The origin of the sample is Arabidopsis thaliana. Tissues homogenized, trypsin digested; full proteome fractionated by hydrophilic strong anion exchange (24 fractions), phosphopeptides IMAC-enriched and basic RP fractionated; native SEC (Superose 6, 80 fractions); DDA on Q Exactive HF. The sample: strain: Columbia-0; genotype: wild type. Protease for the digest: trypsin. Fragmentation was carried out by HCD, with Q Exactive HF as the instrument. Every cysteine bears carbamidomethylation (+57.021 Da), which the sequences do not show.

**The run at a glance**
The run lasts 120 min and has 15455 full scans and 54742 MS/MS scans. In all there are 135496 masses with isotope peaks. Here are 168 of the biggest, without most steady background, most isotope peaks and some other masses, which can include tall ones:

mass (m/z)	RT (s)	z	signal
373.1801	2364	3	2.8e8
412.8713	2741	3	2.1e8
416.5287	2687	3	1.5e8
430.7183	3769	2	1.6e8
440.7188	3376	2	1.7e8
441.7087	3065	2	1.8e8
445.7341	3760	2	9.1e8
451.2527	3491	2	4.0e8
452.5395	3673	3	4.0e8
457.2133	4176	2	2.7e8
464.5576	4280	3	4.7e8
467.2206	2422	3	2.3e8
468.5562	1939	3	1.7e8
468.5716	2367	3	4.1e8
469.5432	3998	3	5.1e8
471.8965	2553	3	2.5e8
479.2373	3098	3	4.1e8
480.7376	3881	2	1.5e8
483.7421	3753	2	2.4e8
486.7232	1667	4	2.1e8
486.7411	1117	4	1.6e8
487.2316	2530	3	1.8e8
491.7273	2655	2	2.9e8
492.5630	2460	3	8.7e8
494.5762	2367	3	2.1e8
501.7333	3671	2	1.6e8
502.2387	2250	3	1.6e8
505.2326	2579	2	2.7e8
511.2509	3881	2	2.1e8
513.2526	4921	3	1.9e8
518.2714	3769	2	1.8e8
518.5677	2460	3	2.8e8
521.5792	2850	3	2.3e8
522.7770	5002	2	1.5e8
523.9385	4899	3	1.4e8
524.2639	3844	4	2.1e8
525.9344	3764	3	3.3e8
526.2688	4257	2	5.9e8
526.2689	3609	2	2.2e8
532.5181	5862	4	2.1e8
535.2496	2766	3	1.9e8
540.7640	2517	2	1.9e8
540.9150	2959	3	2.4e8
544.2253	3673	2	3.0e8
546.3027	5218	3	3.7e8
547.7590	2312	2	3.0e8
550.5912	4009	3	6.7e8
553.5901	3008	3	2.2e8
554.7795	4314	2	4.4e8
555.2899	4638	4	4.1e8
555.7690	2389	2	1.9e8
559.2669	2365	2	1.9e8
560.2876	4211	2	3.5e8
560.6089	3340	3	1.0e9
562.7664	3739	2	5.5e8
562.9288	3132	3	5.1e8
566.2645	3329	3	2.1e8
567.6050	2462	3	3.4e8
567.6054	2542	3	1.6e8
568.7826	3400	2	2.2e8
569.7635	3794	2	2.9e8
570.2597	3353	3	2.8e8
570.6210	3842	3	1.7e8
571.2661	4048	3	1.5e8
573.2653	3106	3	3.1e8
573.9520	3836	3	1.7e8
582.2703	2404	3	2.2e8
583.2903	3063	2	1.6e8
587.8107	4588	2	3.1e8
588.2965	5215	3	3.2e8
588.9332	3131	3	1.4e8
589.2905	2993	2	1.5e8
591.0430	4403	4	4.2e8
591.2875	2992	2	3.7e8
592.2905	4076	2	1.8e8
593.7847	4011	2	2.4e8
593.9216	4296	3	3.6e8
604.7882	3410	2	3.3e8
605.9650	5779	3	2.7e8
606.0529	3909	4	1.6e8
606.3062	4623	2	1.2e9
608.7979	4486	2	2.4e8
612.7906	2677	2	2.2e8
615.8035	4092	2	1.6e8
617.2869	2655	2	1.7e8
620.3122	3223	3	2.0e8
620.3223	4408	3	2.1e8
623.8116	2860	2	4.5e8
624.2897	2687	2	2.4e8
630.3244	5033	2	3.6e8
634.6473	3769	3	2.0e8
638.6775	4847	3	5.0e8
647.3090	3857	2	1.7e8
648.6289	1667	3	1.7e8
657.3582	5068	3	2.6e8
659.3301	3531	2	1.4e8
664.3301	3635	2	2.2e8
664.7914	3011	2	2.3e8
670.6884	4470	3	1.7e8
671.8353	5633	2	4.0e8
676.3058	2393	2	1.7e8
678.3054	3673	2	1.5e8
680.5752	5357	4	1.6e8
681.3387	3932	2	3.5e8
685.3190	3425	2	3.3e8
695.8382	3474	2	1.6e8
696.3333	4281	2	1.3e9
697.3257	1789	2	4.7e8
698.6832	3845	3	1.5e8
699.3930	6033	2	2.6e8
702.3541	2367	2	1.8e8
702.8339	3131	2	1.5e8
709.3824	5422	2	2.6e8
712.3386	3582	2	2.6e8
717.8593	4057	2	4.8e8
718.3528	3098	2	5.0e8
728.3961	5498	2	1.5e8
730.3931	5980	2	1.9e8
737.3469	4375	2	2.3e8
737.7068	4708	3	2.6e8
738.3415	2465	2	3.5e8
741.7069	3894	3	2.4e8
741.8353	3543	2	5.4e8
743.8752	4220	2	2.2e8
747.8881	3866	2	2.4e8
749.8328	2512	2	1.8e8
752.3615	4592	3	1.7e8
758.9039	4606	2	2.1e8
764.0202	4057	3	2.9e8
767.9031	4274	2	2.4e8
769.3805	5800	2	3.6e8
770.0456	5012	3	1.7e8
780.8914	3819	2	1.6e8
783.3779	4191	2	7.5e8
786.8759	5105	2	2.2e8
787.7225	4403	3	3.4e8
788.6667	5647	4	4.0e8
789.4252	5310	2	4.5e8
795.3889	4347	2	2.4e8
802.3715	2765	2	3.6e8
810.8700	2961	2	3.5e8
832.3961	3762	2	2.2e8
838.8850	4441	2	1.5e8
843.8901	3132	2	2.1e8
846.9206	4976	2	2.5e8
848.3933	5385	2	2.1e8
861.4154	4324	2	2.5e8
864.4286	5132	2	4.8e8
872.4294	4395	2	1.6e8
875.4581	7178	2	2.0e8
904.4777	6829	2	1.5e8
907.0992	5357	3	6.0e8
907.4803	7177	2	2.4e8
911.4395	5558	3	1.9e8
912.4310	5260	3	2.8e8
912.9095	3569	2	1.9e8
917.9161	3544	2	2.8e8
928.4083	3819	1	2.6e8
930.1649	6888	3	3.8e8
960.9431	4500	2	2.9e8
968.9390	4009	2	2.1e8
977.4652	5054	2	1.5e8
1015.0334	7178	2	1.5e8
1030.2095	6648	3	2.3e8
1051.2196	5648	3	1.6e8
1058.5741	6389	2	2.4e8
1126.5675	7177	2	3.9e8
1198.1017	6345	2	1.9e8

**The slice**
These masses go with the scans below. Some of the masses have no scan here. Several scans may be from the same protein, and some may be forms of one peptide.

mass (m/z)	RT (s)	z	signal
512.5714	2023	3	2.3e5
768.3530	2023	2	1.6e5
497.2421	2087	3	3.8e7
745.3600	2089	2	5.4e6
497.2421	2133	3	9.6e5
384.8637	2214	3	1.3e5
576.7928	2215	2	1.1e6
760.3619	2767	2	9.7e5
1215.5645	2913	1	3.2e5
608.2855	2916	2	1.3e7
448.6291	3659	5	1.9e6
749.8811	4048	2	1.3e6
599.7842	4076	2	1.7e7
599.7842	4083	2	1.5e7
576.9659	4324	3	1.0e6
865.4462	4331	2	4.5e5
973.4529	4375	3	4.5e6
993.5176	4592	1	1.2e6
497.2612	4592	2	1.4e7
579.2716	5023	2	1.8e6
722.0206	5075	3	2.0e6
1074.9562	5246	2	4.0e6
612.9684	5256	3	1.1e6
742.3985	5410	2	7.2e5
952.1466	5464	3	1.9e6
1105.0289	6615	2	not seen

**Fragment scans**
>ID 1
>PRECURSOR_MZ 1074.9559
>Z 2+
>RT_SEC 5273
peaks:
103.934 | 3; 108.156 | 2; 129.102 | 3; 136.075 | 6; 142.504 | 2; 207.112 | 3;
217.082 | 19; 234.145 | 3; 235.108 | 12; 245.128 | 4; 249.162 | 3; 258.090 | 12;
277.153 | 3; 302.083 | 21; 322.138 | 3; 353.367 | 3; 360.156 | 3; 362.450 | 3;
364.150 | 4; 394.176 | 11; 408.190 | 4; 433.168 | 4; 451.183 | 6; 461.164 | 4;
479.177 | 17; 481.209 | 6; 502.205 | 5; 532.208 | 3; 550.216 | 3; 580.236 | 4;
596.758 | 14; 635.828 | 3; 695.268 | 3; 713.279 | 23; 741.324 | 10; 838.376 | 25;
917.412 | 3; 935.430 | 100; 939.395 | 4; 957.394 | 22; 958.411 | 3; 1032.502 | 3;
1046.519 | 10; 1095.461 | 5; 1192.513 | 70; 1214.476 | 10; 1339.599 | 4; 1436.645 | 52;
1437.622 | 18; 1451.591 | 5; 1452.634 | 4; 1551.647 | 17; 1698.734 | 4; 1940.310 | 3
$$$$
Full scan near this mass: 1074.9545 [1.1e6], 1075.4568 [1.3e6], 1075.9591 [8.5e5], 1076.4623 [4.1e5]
Peptide call: YASEFDPFPCPPPYSCSK - 99%
Source protein: Alpha-mannosidase 2 (GMII, Q9LFR0)
Peak annotations: {"y2": 234.145, "y3": 394.176, "y4": 481.209, "y6": 741.324, "y7": 838.376, "y8": 935.430, "y9": 1095.461, "y10": 1192.513, "y10^2": 596.758, "y12": 1436.645, "y14": 1698.734, "b2": 235.108, "b3": 322.138, "b4": 451.183, "b6": 713.279, "b8": 957.394, "b10": 1214.476, "y1-H2O": 129.102, "y8-H2O": 917.412, "b4-H2O": 433.168, "b5-H2O": 580.236, "b6-H2O": 695.268, "b8-H2O": 939.395, "a2": 207.112, "internal SE": 217.082, "internal PF": 245.128, "internal PC": 258.090, "internal FDP": 360.156, "internal SEF": 364.150, "internal SEFD": 479.177, "immonium Y": 136.075}

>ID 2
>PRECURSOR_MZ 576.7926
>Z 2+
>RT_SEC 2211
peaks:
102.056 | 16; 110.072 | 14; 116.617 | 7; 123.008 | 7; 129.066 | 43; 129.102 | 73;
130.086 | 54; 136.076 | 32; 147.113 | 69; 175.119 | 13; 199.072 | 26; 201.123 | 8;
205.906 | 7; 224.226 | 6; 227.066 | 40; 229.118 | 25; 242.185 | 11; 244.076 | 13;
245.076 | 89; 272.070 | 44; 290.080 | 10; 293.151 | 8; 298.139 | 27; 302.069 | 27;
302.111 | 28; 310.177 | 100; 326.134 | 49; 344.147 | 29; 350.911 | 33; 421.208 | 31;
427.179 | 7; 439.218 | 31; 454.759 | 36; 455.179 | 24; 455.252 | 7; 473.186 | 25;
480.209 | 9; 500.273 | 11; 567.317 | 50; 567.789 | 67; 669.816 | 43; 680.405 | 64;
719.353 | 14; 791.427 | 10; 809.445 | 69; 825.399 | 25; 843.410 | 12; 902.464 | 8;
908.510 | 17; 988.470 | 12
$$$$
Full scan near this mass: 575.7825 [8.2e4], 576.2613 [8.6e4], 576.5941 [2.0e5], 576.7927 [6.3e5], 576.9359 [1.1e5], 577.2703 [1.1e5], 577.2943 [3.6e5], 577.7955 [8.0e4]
Peptide call: EDVEIKEYK - 99%
Source protein: Protein MOS2 (MOS2, Q9C801)
Peak annotations: {"y1": 147.113, "y2": 310.177, "y3": 439.218, "y4": 567.317, "y5": 680.405, "y6": 809.445, "y7": 908.510, "y7^2": 454.759, "b2": 245.076, "b3": 344.147, "b4": 473.186, "b7": 843.410, "y1-H2O": 129.102, "y1-NH3": 130.086, "y2-NH3": 293.151, "y3-H2O": 421.208, "y6-H2O": 791.427, "b2-H2O": 227.066, "b3-H2O": 326.134, "b4-H2O": 455.179, "b7-H2O": 825.399, "b8-H2O": 988.470, "a1": 102.056, "precursor-H2O^2": 567.789, "internal VE-CO": 201.123, "internal VE": 229.118, "internal IK": 242.185, "internal EIKE": 500.273, "immonium Y": 136.076}

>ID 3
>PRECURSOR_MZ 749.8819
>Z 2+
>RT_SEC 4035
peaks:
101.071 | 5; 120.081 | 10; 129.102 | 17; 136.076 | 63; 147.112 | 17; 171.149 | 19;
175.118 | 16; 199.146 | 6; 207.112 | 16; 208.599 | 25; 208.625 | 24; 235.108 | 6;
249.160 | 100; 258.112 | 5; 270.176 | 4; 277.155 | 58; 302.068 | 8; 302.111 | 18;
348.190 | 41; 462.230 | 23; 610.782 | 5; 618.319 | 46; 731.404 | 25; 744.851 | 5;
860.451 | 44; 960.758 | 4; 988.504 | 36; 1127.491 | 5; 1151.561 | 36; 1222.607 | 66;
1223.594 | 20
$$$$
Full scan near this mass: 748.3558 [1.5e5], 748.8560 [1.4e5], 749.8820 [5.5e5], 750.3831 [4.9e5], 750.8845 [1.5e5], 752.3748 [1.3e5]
Peptide call: YIAYQELGVSAER - 99%
Source protein: hypothetical protein (AT9943_LOCUS18173, A0A7G2F849)
Peak annotations: {"y1": 175.118, "y4": 462.230, "y6": 618.319, "y7": 731.404, "y8": 860.451, "y9": 988.504, "y10": 1151.561, "y11": 1222.607, "b2": 277.155, "b3": 348.190, "a2": 249.160, "internal AY-CO": 207.112, "internal AY": 235.108, "immonium Q": 101.071, "immonium Y": 136.076}

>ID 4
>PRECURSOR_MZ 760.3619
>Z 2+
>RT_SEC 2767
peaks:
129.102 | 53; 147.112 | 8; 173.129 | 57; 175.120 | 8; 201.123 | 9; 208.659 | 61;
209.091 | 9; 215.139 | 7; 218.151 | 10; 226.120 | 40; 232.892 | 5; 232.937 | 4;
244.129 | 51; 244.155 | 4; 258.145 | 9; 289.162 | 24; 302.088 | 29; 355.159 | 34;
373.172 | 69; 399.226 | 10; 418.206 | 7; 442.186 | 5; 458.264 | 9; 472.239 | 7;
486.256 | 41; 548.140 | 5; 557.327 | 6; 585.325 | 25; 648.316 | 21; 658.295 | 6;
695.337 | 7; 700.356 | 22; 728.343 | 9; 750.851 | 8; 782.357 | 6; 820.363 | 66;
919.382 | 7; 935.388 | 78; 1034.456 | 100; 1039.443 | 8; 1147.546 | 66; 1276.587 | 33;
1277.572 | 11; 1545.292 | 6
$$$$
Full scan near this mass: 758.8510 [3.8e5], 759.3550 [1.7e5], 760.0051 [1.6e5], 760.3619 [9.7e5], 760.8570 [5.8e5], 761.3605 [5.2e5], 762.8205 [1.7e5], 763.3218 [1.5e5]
Peptide call: DKEIVDGDMVENR - 90%
Source protein: Mitogen-activated protein kinase kinase kinase 9 (MEKK2, O81472)
Peak annotations: {"y1": 175.120, "y2": 289.162, "y3": 418.206, "y5": 648.316, "y7": 820.363, "y8": 935.388, "y9": 1034.456, "y10": 1147.546, "y11": 1276.587, "b2": 244.129, "b3": 373.172, "b4": 486.256, "b5": 585.325, "b6": 700.356, "b2-H2O": 226.120, "b3-H2O": 355.159, "a4": 458.264, "a5": 557.327, "internal KE": 258.145}

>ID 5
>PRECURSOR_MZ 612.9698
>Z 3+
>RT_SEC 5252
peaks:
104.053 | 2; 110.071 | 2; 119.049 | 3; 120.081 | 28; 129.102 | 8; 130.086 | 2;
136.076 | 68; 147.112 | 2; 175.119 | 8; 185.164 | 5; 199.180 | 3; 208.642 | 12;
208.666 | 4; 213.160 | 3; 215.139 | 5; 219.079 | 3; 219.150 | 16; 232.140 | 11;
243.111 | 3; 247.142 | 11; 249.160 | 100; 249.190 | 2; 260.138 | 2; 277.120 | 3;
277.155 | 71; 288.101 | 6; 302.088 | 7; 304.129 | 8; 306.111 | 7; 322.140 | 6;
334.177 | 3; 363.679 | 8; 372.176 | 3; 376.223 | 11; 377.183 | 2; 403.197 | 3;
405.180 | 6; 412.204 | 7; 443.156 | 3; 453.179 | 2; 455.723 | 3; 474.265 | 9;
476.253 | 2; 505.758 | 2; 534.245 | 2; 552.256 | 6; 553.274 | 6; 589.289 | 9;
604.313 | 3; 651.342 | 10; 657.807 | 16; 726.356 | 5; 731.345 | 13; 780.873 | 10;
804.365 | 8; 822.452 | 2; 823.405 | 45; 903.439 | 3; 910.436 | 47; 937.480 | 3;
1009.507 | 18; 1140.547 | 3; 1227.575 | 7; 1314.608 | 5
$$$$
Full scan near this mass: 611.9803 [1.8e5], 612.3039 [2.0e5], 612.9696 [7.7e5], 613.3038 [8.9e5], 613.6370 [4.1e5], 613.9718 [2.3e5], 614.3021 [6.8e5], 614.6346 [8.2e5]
Peptide call: YLVFSSMVSPHDLEGR - 99%
Source protein: EMB1895 (AXX17_At4g23540, A0A178UVR2)
Peak annotations: {"y1": 175.119, "y2": 232.140, "y4": 474.265, "y5": 589.289, "y6": 726.356, "y6^2": 363.679, "y7": 823.405, "y7^2": 412.204, "y8": 910.436, "y8^2": 455.723, "y9": 1009.507, "y10": 1140.547, "y11": 1227.575, "y12": 1314.608, "y12^2": 657.807, "y13^2": 731.345, "y14^2": 780.873, "b2": 277.155, "b3": 376.223, "y7-H2O^2": 403.197, "a2": 249.160, "internal LV-CO": 185.164, "internal LV": 213.160, "internal SM": 219.079, "internal VF-CO": 219.150, "internal VF": 247.142, "internal SSM-H2O": 288.101, "internal FSS-H2O": 304.129, "internal SSM": 306.111, "internal FSS": 322.140, "internal VFS": 334.177, "internal SSMV": 405.180, "internal FSSM": 453.179, "immonium M": 104.053, "immonium H": 110.071, "immonium F": 120.081, "immonium Y": 136.076}

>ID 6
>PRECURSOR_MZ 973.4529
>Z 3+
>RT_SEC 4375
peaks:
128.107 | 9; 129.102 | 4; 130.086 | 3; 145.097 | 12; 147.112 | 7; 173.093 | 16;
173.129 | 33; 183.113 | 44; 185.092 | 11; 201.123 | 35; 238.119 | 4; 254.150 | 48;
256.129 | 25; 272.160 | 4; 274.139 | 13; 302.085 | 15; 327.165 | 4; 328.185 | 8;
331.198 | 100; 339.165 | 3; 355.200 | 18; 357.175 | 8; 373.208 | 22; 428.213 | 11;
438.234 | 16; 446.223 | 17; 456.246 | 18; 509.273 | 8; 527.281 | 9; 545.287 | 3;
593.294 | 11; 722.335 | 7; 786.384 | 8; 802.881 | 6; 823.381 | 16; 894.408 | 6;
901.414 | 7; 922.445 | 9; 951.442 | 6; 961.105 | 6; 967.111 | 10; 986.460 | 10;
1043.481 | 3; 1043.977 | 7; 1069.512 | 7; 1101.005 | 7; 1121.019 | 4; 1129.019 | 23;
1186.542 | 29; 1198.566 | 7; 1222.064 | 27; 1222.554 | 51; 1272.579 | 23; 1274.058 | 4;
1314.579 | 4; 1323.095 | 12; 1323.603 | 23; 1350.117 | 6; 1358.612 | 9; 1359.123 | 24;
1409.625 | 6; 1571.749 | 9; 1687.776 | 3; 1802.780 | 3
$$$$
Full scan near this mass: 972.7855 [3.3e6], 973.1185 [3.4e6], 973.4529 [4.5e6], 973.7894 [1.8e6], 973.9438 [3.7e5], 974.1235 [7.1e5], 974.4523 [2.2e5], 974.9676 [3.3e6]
Peptide call: VTATTADGNNAVDDGTSKEFVTEFDPSK via the M+2 peak - 99%
Source protein: Protein MOS2 (MOS2, Q9C801)
Peak annotations: {"y1": 147.112, "y3": 331.198, "y4": 446.223, "y5": 593.294, "y6": 722.335, "y7": 823.381, "y8": 922.445, "y9": 1069.512, "y10": 1198.566, "y14": 1571.749, "y14^2": 786.384, "y16^2": 901.414, "y18^2": 986.460, "y19^2": 1043.481, "y21^2": 1129.019, "y22^2": 1186.542, "y23^2": 1222.064, "y24^2": 1272.579, "y25^2": 1323.095, "y26^2": 1358.612, "b2": 201.123, "b3": 272.160, "b4": 373.208, "b6": 545.287, "y1-H2O": 129.102, "y1-NH3": 130.086, "y4-H2O": 428.213, "y25-NH3^2": 1314.579, "y26-NH3^2": 1350.117, "b2-H2O": 183.113, "b3-H2O": 254.150, "b4-H2O": 355.200, "b5-H2O": 456.246, "b6-H2O": 527.281, "a2": 173.129, "precursor-NH3^3": 967.111, "internal TA-CO": 145.097, "internal TA": 173.093, "internal PS": 185.092, "internal TAT-H2O": 256.129, "internal TAT": 274.139, "y19^2 13C": 1043.977, "y25^2 13C": 1323.603, "y26^2 13C": 1359.123}

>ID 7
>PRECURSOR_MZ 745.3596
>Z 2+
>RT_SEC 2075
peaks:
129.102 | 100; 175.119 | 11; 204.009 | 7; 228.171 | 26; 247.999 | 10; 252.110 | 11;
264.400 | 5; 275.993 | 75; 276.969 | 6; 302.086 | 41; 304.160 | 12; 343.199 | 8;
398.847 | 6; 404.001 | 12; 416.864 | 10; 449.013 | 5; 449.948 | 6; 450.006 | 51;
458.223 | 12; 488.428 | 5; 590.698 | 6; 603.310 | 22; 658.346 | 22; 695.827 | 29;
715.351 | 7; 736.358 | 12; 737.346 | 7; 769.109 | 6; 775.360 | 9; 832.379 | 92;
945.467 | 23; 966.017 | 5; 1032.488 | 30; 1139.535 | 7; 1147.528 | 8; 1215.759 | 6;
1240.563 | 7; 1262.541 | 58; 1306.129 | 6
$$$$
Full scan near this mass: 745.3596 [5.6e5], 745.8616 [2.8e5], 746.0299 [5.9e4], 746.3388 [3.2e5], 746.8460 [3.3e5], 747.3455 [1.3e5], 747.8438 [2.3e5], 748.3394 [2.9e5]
Peptide call: VKDDSIGGDAVEER - 99%
Source protein: Protein MOS2 (MOS2, Q9C801)
Peak annotations: {"y1": 175.119, "y2": 304.160, "y5": 603.310, "y7": 775.360, "y8": 832.379, "y9": 945.467, "y10": 1032.488, "y11": 1147.528, "y12": 1262.541, "y13^2": 695.827, "b2": 228.171, "b3": 343.199, "b4": 458.223, "b6": 658.346, "b7": 715.351, "precursor-H2O^2": 736.358}

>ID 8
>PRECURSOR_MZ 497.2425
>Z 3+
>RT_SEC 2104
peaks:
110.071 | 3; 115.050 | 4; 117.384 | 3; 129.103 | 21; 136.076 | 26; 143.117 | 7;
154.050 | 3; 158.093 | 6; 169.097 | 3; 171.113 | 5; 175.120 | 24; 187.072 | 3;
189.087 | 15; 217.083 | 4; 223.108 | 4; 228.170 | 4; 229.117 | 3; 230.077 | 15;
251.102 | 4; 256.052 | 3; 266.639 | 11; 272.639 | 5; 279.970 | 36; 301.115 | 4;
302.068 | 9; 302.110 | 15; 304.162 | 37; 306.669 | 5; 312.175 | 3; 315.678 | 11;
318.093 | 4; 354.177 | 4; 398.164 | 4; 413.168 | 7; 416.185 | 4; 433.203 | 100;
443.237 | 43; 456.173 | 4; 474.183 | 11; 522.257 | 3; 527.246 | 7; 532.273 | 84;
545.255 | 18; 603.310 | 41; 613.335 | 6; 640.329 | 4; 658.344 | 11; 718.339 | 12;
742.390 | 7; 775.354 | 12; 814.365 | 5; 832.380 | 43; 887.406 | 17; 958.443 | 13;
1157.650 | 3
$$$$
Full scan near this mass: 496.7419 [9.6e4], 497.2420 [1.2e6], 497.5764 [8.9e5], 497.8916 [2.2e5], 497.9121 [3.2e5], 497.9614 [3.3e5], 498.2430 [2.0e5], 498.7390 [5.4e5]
The same neutral mass as scan 7, in a different charge state and at about the same time. Shared peaks include scan 7's b2, b6, y1, y2, y5, y7 and y8.
Peptide call: VKDDSIGGDAVEER - 98%
Source protein: Protein MOS2 (MOS2, Q9C801)
Peak annotations: {"y1": 175.120, "y2": 304.162, "y3": 433.203, "y4": 532.273, "y4^2": 266.639, "y5": 603.310, "y6": 718.339, "y7": 775.354, "y8": 832.380, "b2": 228.170, "b5": 545.255, "b6": 658.344, "b9": 887.406, "b10": 958.443, "y1-NH3": 158.093, "y3-NH3": 416.185, "y8-H2O": 814.365, "b5-H2O": 527.246, "b6-H2O": 640.329, "internal GG": 115.050, "internal IG-CO": 143.117, "internal IG": 171.113, "internal DA": 187.072, "internal VE": 229.117, "internal GGD": 230.077, "internal GGDA": 301.115, "internal DDS": 318.093}

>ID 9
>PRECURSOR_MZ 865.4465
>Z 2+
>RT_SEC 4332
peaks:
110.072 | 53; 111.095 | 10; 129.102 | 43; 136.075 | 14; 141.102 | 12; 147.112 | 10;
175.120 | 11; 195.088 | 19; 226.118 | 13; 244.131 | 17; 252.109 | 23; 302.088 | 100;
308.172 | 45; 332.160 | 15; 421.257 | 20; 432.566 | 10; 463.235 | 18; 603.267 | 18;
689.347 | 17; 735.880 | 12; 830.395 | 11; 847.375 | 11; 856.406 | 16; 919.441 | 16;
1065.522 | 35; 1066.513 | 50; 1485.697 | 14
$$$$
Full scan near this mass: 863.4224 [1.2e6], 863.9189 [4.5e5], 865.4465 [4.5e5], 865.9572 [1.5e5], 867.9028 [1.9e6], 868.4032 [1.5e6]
Peptide call: HGIIIEFTEPETNTK via the M+1 peak - 99%
Source protein: Uncharacterized protein At2g38710 (At2g38710, Q9ZVJ2)
Peak annotations: {"y1": 147.112, "y6": 689.347, "y8": 919.441, "y9": 1066.513, "b2": 195.088, "b3": 308.172, "b4": 421.257, "y1-H2O": 129.102, "immonium H": 110.072}

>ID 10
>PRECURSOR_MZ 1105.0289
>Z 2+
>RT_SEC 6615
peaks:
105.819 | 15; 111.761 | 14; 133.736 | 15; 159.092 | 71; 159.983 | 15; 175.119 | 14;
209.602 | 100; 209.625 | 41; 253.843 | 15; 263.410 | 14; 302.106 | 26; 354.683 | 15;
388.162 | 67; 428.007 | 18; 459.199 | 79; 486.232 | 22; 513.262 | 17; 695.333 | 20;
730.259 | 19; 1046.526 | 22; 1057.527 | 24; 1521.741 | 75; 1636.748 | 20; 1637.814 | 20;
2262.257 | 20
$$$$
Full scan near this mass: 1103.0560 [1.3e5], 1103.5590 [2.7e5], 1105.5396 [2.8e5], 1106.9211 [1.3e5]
Peptide call: NSWAIDPFGYSSTM[Oxidation]AYLLR via the M+1 peak - 90%
Source protein: Alpha-mannosidase 2 (GMII, Q9LFR0)
Peak annotations: {"y1": 175.119, "y9": 1057.527, "y13": 1521.741, "y14": 1636.748, "b3": 388.162, "b4": 459.199, "internal WAID": 486.232, "immonium W": 159.092}

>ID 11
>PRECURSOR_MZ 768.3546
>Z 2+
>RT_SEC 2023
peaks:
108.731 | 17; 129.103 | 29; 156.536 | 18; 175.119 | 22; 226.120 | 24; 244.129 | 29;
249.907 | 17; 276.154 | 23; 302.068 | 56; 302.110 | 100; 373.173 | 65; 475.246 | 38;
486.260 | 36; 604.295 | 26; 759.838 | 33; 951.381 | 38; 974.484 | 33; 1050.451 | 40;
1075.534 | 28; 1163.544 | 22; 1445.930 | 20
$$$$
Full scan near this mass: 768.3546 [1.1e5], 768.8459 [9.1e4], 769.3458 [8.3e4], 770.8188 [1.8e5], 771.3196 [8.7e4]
Against scan 4, the neutral mass is about 15.99 Da heavier. The peaks in common include scan 4's b2, b3, b4 and y1. Shifted by that mass: that scan's y8 to 951.381, y9 to 1050.451, y10 to 1163.544.
Peptide call: DKEIVDGDM[Oxidation]VENR - 90%
Source protein: Mitogen-activated protein kinase kinase kinase 9 (MEKK2, O81472)
Peak annotations: {"y1": 175.119, "y8": 951.381, "y9": 1050.451, "y10": 1163.544, "b2": 244.129, "b3": 373.173, "b4": 486.260, "b2-H2O": 226.120, "precursor-NH3^2": 759.838}

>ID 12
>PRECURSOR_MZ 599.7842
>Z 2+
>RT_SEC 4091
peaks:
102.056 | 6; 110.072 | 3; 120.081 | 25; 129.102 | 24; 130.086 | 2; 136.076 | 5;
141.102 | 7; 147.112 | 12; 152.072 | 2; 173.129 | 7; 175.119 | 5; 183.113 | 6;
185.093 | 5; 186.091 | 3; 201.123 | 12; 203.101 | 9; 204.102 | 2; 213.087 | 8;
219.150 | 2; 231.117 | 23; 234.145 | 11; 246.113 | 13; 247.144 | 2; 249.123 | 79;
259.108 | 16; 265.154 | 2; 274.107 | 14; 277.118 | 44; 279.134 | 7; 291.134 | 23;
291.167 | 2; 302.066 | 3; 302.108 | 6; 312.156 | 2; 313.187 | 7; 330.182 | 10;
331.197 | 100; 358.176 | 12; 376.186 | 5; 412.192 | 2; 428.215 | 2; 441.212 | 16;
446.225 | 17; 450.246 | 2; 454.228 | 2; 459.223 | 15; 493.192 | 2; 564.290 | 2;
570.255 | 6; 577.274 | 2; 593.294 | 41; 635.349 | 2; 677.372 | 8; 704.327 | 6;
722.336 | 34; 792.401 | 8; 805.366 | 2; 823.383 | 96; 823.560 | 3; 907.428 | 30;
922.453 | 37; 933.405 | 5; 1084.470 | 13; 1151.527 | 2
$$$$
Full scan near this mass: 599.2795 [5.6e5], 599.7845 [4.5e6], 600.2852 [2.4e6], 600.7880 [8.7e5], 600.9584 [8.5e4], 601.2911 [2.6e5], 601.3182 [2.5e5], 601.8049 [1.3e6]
Peptide call: EFVTEFDPSK - 99%
Source protein: Protein MOS2 (MOS2, Q9C801)
Peak annotations: {"y1": 147.112, "y2": 234.145, "y3": 331.197, "y4": 446.225, "y5": 593.294, "y6": 722.336, "y7": 823.383, "y7^2": 412.192, "y8": 922.453, "b2": 277.118, "b3": 376.186, "y1-H2O": 129.102, "y1-NH3": 130.086, "y3-H2O": 313.187, "y4-H2O": 428.215, "y6-H2O": 704.327, "y7-H2O": 805.366, "b2-H2O": 259.108, "b3-H2O": 358.176, "b4-H2O": 459.223, "a1": 102.056, "a2": 249.123, "internal VT-CO": 173.129, "internal VT-H2O": 183.113, "internal PS": 185.093, "internal VT": 201.123, "internal DP": 213.087, "internal FV-CO": 219.150, "internal FV": 247.144, "internal TEFD": 493.192, "immonium F": 120.081}

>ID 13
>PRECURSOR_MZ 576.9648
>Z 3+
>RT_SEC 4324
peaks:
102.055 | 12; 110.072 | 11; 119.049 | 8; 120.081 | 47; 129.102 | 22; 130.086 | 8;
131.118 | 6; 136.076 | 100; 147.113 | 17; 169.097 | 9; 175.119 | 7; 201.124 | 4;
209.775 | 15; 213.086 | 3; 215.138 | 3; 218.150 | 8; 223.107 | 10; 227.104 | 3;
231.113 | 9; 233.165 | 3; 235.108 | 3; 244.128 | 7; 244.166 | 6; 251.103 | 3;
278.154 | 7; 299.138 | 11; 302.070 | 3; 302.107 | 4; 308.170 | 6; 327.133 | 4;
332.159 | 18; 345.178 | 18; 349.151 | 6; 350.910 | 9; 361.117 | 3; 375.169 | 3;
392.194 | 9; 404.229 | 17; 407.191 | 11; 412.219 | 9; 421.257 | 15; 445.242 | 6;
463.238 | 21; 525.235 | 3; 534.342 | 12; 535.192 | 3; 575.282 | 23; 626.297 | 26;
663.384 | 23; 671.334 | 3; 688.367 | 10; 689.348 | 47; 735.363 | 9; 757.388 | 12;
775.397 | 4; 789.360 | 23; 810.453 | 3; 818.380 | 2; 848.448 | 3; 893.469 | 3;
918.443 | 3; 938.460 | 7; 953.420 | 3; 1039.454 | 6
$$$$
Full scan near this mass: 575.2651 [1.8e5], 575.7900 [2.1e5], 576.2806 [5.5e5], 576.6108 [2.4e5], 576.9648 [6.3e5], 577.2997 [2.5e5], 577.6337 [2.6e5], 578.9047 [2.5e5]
Peptide call: HGIIIEFTEPETNTK - 99%
Source protein: Uncharacterized protein At2g38710 (At2g38710, Q9ZVJ2)
Peak annotations: {"y1": 147.113, "y6": 689.348, "y6^2": 345.178, "b3": 308.170, "b4": 421.257, "b5": 534.342, "b6": 663.384, "b7": 810.453, "y1-H2O": 129.102, "y1-NH3": 130.086, "y4-H2O": 445.242, "y6-H2O": 671.334, "immonium E": 102.055, "immonium H": 110.072, "immonium F": 120.081}

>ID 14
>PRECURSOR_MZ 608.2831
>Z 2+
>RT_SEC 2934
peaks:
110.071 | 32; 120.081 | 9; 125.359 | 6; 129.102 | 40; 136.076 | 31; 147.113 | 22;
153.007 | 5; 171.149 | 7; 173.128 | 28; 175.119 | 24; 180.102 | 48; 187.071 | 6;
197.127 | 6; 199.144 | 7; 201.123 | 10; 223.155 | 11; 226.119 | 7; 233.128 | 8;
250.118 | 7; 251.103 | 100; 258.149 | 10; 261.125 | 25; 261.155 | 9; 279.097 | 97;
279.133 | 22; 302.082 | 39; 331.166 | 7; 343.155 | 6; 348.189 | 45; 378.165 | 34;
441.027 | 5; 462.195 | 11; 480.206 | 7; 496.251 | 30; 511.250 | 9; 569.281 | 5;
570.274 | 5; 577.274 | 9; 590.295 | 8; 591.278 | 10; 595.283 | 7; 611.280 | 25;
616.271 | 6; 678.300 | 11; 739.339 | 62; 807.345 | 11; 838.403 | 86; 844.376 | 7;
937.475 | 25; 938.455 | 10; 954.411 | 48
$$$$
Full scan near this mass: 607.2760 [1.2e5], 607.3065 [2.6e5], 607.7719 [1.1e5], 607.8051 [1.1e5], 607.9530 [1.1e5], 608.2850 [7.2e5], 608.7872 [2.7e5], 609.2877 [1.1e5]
Peptide call: DYVVQDYGTR - 99%
Source protein: Alpha-mannosidase 2 (GMII, Q9LFR0)
Peak annotations: {"y1": 175.119, "y4": 496.251, "y5": 611.280, "y6": 739.339, "y7": 838.403, "y8": 937.475, "b2": 279.097, "b3": 378.165, "a2": 251.103, "internal VV-CO": 171.149, "internal VV": 199.144, "immonium Y": 136.076}

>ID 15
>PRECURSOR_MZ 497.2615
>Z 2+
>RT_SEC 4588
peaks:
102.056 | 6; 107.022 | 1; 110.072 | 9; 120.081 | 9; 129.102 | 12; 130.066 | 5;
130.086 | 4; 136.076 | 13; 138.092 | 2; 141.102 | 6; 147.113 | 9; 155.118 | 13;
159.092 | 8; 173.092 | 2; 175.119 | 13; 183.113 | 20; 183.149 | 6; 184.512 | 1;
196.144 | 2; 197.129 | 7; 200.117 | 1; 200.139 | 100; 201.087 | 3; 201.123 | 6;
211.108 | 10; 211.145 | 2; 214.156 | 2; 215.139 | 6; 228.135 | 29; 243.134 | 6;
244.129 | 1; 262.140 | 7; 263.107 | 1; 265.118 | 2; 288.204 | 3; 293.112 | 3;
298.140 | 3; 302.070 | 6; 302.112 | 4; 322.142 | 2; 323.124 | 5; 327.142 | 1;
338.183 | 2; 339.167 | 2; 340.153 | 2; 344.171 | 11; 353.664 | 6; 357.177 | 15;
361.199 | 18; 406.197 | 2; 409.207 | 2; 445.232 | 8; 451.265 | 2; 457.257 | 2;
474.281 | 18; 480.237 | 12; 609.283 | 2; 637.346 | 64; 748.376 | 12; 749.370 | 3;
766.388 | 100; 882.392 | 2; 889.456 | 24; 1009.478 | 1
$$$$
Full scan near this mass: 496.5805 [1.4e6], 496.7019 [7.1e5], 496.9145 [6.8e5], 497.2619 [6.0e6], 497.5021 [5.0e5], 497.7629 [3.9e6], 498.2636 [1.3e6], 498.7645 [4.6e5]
Peptide call: NLEYIWR - 99%
Source protein: Alpha-mannosidase 2 (GMII, Q9LFR0)
Peak annotations: {"y1": 175.119, "y2": 361.199, "y3": 474.281, "y4": 637.346, "y5": 766.388, "b2": 228.135, "b3": 357.177, "y2-NH3": 344.171, "y3-NH3": 457.257, "y5-H2O": 748.376, "b2-NH3": 211.108, "b3-H2O": 339.167, "b3-NH3": 340.153, "a2": 200.139, "internal LE-CO": 215.139, "internal LE": 243.134, "internal EY-CO": 265.118, "internal EY": 293.112, "internal LEY": 406.197, "immonium E": 102.056, "immonium Y": 136.076, "immonium W": 159.092}

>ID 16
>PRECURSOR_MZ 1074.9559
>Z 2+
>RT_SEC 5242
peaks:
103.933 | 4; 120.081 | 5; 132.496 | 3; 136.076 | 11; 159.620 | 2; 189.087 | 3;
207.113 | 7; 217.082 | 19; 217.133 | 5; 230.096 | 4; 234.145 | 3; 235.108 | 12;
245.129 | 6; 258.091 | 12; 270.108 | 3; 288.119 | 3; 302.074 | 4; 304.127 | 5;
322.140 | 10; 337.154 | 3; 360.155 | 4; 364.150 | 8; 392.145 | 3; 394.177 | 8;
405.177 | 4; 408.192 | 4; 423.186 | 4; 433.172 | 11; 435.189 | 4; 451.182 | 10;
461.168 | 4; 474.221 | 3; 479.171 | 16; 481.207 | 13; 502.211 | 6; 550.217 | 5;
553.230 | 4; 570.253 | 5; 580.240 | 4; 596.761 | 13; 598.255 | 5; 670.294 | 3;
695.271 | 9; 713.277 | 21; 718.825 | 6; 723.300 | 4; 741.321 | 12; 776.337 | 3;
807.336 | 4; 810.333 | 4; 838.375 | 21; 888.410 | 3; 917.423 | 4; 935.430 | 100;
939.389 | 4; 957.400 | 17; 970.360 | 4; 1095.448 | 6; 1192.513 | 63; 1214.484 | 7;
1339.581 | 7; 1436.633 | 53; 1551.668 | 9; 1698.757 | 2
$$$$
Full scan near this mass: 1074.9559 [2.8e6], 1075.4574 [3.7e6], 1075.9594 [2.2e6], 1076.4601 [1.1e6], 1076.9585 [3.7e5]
The same precursor as scan 1. Recurring here: that scan's y4, y6, y7, y8, y9, y10, y10^2 and y12.
Peptide call: YASEFDPFPCPPPYSCSK - 99%
Source protein: Alpha-mannosidase 2 (GMII, Q9LFR0)
Peak annotations: {"y2": 234.145, "y3": 394.177, "y4": 481.207, "y6": 741.321, "y7": 838.375, "y8": 935.430, "y9": 1095.448, "y10": 1192.513, "y10^2": 596.761, "y11": 1339.581, "y11^2": 670.294, "y12": 1436.633, "y12^2": 718.825, "y13": 1551.668, "y13^2": 776.337, "b2": 235.108, "b3": 322.140, "b4": 451.182, "b5": 598.255, "b6": 713.277, "b7": 810.333, "b8": 957.400, "b10": 1214.484, "y8-H2O": 917.423, "b3-H2O": 304.127, "b4-H2O": 433.172, "b5-H2O": 580.240, "b6-H2O": 695.271, "b8-H2O": 939.389, "a2": 207.113, "a4": 423.186, "a5": 570.253, "internal SE-CO": 189.087, "internal SE": 217.082, "internal PF-CO": 217.133, "internal PC-CO": 230.096, "internal PF": 245.129, "internal PC": 258.091, "internal ASE-H2O": 270.108, "internal ASE": 288.119, "internal FDP": 360.155, "internal SEF": 364.150, "internal EFD": 392.145, "internal ASEF": 435.189, "internal PFPC": 502.211, "immonium F": 120.081, "immonium Y": 136.076}

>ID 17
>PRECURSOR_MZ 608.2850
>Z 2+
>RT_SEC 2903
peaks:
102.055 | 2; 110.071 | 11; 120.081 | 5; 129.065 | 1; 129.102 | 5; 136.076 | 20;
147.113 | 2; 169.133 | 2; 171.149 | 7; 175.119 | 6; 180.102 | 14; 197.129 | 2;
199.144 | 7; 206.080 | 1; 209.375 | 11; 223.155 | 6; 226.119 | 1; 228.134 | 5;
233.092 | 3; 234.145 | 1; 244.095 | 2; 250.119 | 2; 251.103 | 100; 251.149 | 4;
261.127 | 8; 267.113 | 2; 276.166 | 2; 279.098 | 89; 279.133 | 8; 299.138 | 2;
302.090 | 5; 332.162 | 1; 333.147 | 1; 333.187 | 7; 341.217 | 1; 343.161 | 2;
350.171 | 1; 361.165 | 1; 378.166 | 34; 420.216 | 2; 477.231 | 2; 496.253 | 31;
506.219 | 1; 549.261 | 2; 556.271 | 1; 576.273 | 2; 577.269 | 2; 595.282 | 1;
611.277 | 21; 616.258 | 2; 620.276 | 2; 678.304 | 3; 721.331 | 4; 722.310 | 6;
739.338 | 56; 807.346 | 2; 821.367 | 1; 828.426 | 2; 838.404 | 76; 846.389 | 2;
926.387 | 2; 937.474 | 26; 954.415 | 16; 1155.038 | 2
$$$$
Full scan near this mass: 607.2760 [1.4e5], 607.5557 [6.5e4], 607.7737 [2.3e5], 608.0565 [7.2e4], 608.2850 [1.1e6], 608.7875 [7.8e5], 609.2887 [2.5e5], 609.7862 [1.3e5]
The same precursor as scan 14. Recurring here: scan 14's b2, b3, y1, y4, y5, y6, y7 and y8.
Peptide call: DYVVQDYGTR - 99%
Source protein: Alpha-mannosidase 2 (GMII, Q9LFR0)
Peak annotations: {"y1": 175.119, "y2": 276.166, "y3": 333.187, "y4": 496.253, "y5": 611.277, "y6": 739.338, "y7": 838.404, "y8": 937.474, "b2": 279.098, "b3": 378.166, "b4": 477.231, "y6-H2O": 721.331, "y6-NH3": 722.310, "y6-H2O^2": 361.165, "a2": 251.103, "a3": 350.171, "internal VV-CO": 171.149, "internal VV": 199.144, "internal VQ": 228.134, "internal QD": 244.095, "internal VQD": 343.161, "immonium Y": 136.076}

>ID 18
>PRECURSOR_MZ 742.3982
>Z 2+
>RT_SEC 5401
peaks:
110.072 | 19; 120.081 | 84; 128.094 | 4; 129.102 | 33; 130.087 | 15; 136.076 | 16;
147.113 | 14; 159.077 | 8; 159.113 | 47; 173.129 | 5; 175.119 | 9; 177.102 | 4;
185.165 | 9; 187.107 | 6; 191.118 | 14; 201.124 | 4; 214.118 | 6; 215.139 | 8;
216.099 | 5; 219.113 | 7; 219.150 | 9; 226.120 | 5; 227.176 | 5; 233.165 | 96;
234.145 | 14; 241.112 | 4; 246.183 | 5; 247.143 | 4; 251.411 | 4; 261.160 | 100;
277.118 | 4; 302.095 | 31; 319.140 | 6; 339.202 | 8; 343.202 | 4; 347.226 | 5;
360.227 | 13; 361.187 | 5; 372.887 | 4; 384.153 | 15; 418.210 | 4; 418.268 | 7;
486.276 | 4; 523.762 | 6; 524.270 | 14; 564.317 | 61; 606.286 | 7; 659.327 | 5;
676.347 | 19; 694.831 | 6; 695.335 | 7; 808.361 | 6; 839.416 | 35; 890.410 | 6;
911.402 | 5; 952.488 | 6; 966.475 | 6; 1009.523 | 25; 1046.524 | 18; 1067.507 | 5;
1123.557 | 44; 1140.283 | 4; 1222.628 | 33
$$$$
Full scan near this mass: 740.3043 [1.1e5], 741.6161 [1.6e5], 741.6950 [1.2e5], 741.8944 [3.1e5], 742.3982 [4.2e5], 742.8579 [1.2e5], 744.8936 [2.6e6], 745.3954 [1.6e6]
Peptide call: LFVNGLYEEALSK via the M+1 peak - 99%
Source protein: hypothetical protein (AT9943_LOCUS17127, A0A5S9XY13)
Peak annotations: {"y1": 147.113, "y2": 234.145, "y3": 347.226, "y4": 418.268, "y6": 676.347, "y7": 839.416, "y8": 952.488, "y9": 1009.523, "y10": 1123.557, "y11": 1222.628, "b2": 261.160, "b3": 360.227, "y1-H2O": 129.102, "y1-NH3": 130.087, "y6-NH3": 659.327, "a2": 233.165, "internal LS-CO": 173.129, "internal LS": 201.124, "internal VN": 214.118, "internal FV-CO": 219.150, "internal FV": 247.143, "internal FVN": 361.187, "internal FVNG": 418.210, "immonium F": 120.081, "immonium Y": 136.076}

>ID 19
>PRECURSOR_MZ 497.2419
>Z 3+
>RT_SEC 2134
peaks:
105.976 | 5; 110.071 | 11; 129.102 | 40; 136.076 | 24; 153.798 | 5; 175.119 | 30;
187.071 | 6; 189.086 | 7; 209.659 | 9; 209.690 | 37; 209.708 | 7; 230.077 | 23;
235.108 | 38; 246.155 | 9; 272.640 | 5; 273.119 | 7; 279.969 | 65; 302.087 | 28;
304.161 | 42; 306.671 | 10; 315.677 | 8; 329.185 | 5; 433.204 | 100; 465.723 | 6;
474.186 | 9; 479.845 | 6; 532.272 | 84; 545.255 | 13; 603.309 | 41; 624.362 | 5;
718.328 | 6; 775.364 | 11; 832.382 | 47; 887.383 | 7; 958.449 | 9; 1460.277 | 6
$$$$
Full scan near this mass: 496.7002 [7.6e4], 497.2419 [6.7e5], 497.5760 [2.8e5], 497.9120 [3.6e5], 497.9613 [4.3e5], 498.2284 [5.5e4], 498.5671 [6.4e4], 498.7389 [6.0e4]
The same neutral mass as scan 7, at another charge. The peaks in common include that scan's y1, y2, y5, y7 and y8.
Peptide call: VKDDSIGGDAVEER - 98%
Source protein: Protein MOS2 (MOS2, Q9C801)
Peak annotations: {"y1": 175.119, "y2": 304.161, "y3": 433.204, "y4": 532.272, "y5": 603.309, "y7": 775.364, "y8": 832.382, "b5": 545.255, "b10": 958.449, "internal DA": 187.071, "internal GGD": 230.077}

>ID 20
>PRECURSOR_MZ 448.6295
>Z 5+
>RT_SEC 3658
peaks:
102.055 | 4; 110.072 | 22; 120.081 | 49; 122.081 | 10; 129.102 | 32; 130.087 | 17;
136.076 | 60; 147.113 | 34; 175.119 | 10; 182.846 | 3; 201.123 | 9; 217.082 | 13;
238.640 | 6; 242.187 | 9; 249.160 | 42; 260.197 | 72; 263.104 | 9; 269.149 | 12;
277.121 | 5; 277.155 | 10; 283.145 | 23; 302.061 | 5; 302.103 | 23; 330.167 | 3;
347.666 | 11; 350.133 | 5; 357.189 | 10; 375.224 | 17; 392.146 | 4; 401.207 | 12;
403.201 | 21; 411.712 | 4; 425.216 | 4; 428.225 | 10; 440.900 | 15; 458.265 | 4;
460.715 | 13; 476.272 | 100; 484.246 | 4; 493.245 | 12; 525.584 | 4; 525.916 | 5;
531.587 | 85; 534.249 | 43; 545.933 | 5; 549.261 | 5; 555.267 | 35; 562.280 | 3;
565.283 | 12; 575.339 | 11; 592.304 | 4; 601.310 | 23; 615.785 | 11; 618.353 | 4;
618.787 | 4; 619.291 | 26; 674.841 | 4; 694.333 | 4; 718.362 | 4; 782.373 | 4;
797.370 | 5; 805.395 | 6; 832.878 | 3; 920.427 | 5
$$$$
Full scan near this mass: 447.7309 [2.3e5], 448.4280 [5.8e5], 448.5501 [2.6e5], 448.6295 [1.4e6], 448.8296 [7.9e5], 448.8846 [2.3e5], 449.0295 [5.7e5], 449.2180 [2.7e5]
Peptide call: RAEAHEKLEHFEDAVTDLK via the M+1 peak - 99%
Source protein: hypothetical protein (AT9943_LOCUS17127, A0A5S9XY13)
Peak annotations: {"y1": 147.113, "y2": 260.197, "y3": 375.224, "y4": 476.272, "y4^2": 238.640, "y5": 575.339, "b3": 357.189, "b4": 428.225, "b5": 565.283, "b5^2": 283.145, "b6": 694.333, "b6^2": 347.666, "b7^2": 411.712, "b10^2": 601.310, "b10^3": 401.207, "b11^2": 674.841, "b12^3": 493.245, "b13^3": 531.587, "b14^3": 555.267, "y1-H2O": 129.102, "y1-NH3": 130.087, "y2-H2O": 242.187, "y4-H2O": 458.265, "b7-NH3": 805.395, "b7-NH3^2": 403.201, "b10-H2O^2": 592.304, "internal VT": 201.123, "internal TD": 217.082, "internal FE": 277.121, "internal TDL": 330.167, "internal FED": 392.146, "immonium E": 102.055, "immonium H": 110.072, "immonium F": 120.081}

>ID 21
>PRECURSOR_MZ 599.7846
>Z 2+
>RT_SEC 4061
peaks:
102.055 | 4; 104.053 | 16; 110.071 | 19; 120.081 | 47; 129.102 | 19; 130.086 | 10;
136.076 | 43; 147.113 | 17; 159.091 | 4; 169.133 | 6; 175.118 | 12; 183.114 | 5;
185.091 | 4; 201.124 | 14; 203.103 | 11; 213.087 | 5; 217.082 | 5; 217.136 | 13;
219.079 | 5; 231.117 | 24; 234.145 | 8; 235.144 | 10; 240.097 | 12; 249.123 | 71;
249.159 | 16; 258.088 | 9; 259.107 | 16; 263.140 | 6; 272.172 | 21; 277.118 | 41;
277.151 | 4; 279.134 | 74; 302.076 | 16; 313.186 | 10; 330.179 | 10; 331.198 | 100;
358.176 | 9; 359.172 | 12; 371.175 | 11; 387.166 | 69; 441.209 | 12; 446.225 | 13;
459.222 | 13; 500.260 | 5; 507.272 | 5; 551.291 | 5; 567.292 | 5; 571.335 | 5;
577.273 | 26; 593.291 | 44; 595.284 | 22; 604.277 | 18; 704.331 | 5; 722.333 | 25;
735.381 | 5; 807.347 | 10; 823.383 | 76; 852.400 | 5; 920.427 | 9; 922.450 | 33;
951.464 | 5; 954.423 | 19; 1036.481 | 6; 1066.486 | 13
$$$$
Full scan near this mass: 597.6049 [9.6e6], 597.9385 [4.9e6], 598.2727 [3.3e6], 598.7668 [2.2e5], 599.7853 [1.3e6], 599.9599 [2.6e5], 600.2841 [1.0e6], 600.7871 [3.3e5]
The same precursor as scan 12. Recurring here: scan 12's y1, y2, y3, y4, y5, y6, y7 and y8.
Peptide call: EFVTEFDPSK - 99%
Source protein: Protein MOS2 (MOS2, Q9C801)
Peak annotations: {"y1": 147.113, "y2": 234.145, "y3": 331.198, "y4": 446.225, "y5": 593.291, "y6": 722.333, "y7": 823.383, "y8": 922.450, "b2": 277.118, "y1-H2O": 129.102, "y1-NH3": 130.086, "y3-H2O": 313.186, "y6-H2O": 704.331, "b2-H2O": 259.107, "b3-H2O": 358.176, "b4-H2O": 459.222, "a1": 102.055, "a2": 249.123, "internal VT-H2O": 183.114, "internal PS": 185.091, "internal VT": 201.124, "internal DP": 213.087, "immonium F": 120.081}

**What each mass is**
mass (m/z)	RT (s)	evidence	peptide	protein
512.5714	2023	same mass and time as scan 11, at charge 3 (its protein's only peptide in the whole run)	DKEIVDGDM[Oxidation]VENR	MEKK2 (rests on one peptide)
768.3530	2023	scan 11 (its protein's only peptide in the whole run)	DKEIVDGDM[Oxidation]VENR	MEKK2 (rests on one peptide)
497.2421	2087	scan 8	VKDDSIGGDAVEER	MOS2
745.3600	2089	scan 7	VKDDSIGGDAVEER	MOS2
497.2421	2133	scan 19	VKDDSIGGDAVEER	MOS2
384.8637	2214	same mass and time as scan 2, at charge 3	EDVEIKEYK	MOS2
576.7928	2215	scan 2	EDVEIKEYK	MOS2
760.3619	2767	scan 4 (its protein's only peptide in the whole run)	DKEIVDGDMVENR	MEKK2 (rests on one peptide)
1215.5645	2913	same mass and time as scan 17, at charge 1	DYVVQDYGTR	GMII
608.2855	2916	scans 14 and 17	DYVVQDYGTR	GMII
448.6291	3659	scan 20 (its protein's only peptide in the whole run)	RAEAHEKLEHFEDAVTDLK via the M+1 peak	hypothetical protein (A0A5S9XY13) (rests on one peptide)
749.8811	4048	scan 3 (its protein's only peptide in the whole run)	YIAYQELGVSAER	hypothetical protein (A0A7G2F849) (rests on one peptide)
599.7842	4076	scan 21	EFVTEFDPSK	MOS2
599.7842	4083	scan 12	EFVTEFDPSK	MOS2
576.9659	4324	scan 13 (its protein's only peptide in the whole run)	HGIIIEFTEPETNTK	At2g38710 (rests on one peptide)
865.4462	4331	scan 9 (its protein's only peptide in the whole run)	HGIIIEFTEPETNTK via the M+1 peak	At2g38710 (rests on one peptide)
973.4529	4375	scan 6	VTATTADGNNAVDDGTSKEFVTEFDPSK via the M+2 peak	MOS2
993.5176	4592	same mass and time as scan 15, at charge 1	NLEYIWR	GMII
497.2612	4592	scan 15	NLEYIWR	GMII
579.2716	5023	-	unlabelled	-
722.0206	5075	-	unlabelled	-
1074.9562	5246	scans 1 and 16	YASEFDPFPCPPPYSCSK	GMII
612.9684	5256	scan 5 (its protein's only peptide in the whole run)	YLVFSSMVSPHDLEGR	EMB1895 (A0A178UVR2) (rests on one peptide)
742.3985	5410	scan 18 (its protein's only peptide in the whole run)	LFVNGLYEEALSK via the M+1 peak	hypothetical protein (A0A5S9XY13) (rests on one peptide)
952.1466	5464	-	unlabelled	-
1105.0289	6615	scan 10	NSWAIDPFGYSSTM[Oxidation]AYLLR via the M+1 peak	GMII

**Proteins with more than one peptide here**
- Scans 1, 10, 14, 15, 16 and 17: 4 peptides of Alpha-mannosidase 2 (GMII, Q9LFR0). These scans cover residues 271-289, 314-320, 573-582 and 734-751 of its 1173 residues.
- Scans 2, 6, 7, 8, 12, 19 and 21: 4 peptides of Protein MOS2 (MOS2, Q9C801). These scans cover residues 15-42, 109-122 and 181-189 of its 462 residues.
- Scans 18 and 20: 2 peptides of hypothetical protein (AT9943_LOCUS17127, A0A5S9XY13). These scans cover residues 115-127 and 186-204 of its 277 residues.